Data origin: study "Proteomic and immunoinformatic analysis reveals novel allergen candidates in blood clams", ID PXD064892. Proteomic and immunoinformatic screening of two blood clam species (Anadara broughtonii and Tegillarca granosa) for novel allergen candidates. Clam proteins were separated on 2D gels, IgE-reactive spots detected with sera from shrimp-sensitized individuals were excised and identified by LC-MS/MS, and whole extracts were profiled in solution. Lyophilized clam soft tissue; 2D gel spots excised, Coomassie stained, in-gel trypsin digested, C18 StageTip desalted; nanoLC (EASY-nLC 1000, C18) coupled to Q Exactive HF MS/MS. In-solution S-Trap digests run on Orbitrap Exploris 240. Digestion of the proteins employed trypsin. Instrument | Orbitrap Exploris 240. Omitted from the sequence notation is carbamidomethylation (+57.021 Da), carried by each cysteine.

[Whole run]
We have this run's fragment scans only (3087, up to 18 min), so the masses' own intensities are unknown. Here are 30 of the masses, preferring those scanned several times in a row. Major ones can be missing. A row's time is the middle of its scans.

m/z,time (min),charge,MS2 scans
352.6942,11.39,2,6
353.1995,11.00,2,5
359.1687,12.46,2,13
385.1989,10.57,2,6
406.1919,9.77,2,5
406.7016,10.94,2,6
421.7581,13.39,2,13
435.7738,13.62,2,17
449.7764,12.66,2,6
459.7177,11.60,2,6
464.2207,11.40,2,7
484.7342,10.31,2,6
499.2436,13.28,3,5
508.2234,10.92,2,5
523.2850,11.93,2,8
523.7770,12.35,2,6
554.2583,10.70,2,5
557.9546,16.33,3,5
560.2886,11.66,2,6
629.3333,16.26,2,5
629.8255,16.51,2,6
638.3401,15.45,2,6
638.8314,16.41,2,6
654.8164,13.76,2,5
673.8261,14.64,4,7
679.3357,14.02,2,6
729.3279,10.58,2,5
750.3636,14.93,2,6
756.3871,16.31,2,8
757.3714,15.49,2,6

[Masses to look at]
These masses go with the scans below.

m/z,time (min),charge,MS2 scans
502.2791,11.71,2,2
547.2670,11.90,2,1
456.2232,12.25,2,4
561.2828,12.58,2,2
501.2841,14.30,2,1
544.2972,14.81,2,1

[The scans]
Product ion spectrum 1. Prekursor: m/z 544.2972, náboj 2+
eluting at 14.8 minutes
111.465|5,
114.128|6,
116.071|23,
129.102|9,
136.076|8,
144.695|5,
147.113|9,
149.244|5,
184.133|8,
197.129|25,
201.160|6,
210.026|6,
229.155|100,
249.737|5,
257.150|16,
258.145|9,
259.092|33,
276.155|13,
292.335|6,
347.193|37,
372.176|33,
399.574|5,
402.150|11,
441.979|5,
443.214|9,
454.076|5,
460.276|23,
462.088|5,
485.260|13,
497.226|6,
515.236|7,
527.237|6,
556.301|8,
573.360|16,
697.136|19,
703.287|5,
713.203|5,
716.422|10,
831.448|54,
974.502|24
Annotated peaks: 147.113 is y1 +K, 276.155 is y2 +E, 347.193 is y3 +A, 460.276 is y4 +L, 573.360 is y5 +L, 716.422 is y6 +E(me), 831.448 is y7 +D, 974.502 is y8 +E(me), 257.150 is b2 +LE(me), 372.176 is b3 +D, 515.236 is b4 +E(me), 129.102 is y1-18, 258.145 is y2-18, 497.226 is b4-18, 229.155 is a2, 259.092 is int. E(me)D, 402.150 is int. E(me)DE(me), 485.260 is int. DE(me)LL
Peptide: LE(me)DE(me)LLAEK, 90%

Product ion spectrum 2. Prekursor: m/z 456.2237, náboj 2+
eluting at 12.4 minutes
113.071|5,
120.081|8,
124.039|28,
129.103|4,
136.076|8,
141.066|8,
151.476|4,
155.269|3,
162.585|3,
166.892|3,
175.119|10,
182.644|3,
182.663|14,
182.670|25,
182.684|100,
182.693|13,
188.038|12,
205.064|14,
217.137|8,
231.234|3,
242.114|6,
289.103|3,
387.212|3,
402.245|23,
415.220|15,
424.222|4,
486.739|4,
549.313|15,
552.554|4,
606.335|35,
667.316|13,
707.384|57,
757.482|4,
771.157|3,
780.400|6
Annotated peaks: 175.119 is y1 +R, 402.245 is y4 +GAV, 549.313 is y5 +F, 606.335 is y6 +G, 707.384 is y7 +T, 205.064 is b2 +GM(ox), 141.066 is b2-64, 242.114 is b3-64, 424.222 is precursor-64(2+), 120.081 is imm F
Peptide: GM(ox)TGFGAVR, 99%

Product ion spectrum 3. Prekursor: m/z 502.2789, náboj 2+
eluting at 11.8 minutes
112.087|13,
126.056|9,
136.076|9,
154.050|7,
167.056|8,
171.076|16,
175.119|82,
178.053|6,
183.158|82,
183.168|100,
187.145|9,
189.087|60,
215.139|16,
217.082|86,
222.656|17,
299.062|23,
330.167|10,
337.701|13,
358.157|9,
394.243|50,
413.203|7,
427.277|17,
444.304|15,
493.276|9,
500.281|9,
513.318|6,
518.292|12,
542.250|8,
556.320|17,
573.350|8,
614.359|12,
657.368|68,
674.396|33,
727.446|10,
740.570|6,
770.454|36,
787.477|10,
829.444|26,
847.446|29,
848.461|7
Annotated peaks: 175.119 is y1 +R, 444.304 is y3 +LR, 573.350 is y4 +E, 674.396 is y5 +T, 337.701 is y5(2+), 787.477 is y6 +I, 394.243 is y6(2+), 217.082 is b2 +SE, 330.167 is b3 +I, 829.444 is b7, 427.277 is y3-17, 556.320 is y4-17, 657.368 is y5-17, 770.454 is y6-17, 413.203 is b4-18, 542.250 is b5-18, 189.087 is a2, 493.276 is precursor-18(2+), 187.145 is int. IT-28, 215.139 is int. IT, 500.281 is int. TELR, 112.087 is imm R-17
Peptide: SEITELRR, 85%; anything else, 15%

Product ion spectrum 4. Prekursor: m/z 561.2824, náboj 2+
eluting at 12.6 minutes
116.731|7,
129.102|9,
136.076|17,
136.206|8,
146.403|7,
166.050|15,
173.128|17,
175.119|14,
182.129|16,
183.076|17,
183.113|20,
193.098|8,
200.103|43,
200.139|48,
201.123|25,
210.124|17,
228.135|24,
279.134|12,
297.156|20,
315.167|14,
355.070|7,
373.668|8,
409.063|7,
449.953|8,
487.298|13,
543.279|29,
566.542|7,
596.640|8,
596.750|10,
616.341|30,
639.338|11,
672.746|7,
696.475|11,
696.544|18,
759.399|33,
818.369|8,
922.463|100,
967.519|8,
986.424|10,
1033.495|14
Annotated peaks: 175.119 is y1 +R, 616.341 is y5, 759.399 is y6 +E(me), 922.463 is y7 +Y, 200.103 is b2 +AQ, 1033.495 is y8-17, 183.076 is b2-17, 136.076 is imm Y
Peptide: AQYE(me)E(me)IANR, 85%; anything else, 15%

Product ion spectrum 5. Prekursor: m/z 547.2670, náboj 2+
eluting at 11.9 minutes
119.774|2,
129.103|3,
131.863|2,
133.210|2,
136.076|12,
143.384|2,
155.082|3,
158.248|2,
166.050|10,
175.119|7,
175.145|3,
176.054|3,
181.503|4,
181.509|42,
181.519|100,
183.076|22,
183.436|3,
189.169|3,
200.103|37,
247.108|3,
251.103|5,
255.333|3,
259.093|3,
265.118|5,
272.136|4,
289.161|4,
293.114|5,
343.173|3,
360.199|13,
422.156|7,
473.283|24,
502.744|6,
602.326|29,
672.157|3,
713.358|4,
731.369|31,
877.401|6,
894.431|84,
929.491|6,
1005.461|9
Compared with scan 4, this peptide measures about 28.03 Da lighter. The peaks in common include that scan's b2 and y1. Shifted by that mass: that scan's y6 to 731.369, y7 to 894.431.
Annotated peaks: 175.119 is y1 +R, 289.161 is y2 +N, 360.199 is y3 +A, 473.283 is y4 +I, 602.326 is y5 +E, 731.369 is y6 +E, 894.431 is y7 +Y, 200.103 is b2 +AQ, 272.136 is y2-17, 343.173 is y3-17, 713.358 is y6-18, 877.401 is y7-17, 1005.461 is y8-17, 502.744 is y8-18(2+), 183.076 is b2-17, 259.093 is int. EE, 265.118 is int. YE-28, 293.114 is int. YE, 422.156 is int. YEE, 136.076 is imm Y
Peptide: AQYEEIANR, 99%

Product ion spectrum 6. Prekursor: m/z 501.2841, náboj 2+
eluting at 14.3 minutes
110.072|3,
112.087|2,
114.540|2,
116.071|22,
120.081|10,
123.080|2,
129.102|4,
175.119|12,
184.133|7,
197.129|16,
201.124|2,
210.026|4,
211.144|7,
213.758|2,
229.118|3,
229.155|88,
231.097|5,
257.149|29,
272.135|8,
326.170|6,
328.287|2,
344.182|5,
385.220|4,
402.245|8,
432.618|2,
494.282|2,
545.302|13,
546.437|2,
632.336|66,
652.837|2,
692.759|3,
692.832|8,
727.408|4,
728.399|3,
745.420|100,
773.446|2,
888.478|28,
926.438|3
Annotated peaks: 175.119 is y1 +R, 402.245 is y3 +LN, 545.302 is y4 +E(me), 632.336 is y5 +S, 745.420 is y6 +I, 888.478 is y7 +E(me), 257.149 is b2 +IE(me), 272.135 is y2-17, 385.220 is y3-17, 727.408 is y6-18, 728.399 is y6-17, 229.155 is a2, 201.124 is int. IS, 231.097 is int. SE(me), 326.170 is int. E(me)IS-18, 344.182 is int. E(me)IS, 112.087 is imm R-17
Peptide: IE(me)ISE(me)LNR, 90%

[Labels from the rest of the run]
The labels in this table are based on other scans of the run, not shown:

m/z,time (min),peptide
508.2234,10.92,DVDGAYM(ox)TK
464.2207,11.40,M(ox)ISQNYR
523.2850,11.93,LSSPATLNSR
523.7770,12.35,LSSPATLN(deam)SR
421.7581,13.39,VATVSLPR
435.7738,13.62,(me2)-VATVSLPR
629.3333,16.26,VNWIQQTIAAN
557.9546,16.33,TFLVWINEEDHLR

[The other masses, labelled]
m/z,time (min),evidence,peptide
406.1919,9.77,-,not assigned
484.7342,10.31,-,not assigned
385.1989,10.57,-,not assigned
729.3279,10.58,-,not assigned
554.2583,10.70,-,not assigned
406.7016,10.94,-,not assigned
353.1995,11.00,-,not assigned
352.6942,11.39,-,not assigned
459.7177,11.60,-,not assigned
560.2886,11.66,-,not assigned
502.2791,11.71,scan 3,SEITELRR
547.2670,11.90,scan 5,AQYEEIANR
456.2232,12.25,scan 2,GM(ox)TGFGAVR
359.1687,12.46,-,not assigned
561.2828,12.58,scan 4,AQYE(me)E(me)IANR
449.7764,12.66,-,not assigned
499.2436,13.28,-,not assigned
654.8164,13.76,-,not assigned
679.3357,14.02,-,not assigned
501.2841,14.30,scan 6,IE(me)ISE(me)LNR
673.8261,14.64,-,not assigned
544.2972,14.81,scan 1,LE(me)DE(me)LLAEK
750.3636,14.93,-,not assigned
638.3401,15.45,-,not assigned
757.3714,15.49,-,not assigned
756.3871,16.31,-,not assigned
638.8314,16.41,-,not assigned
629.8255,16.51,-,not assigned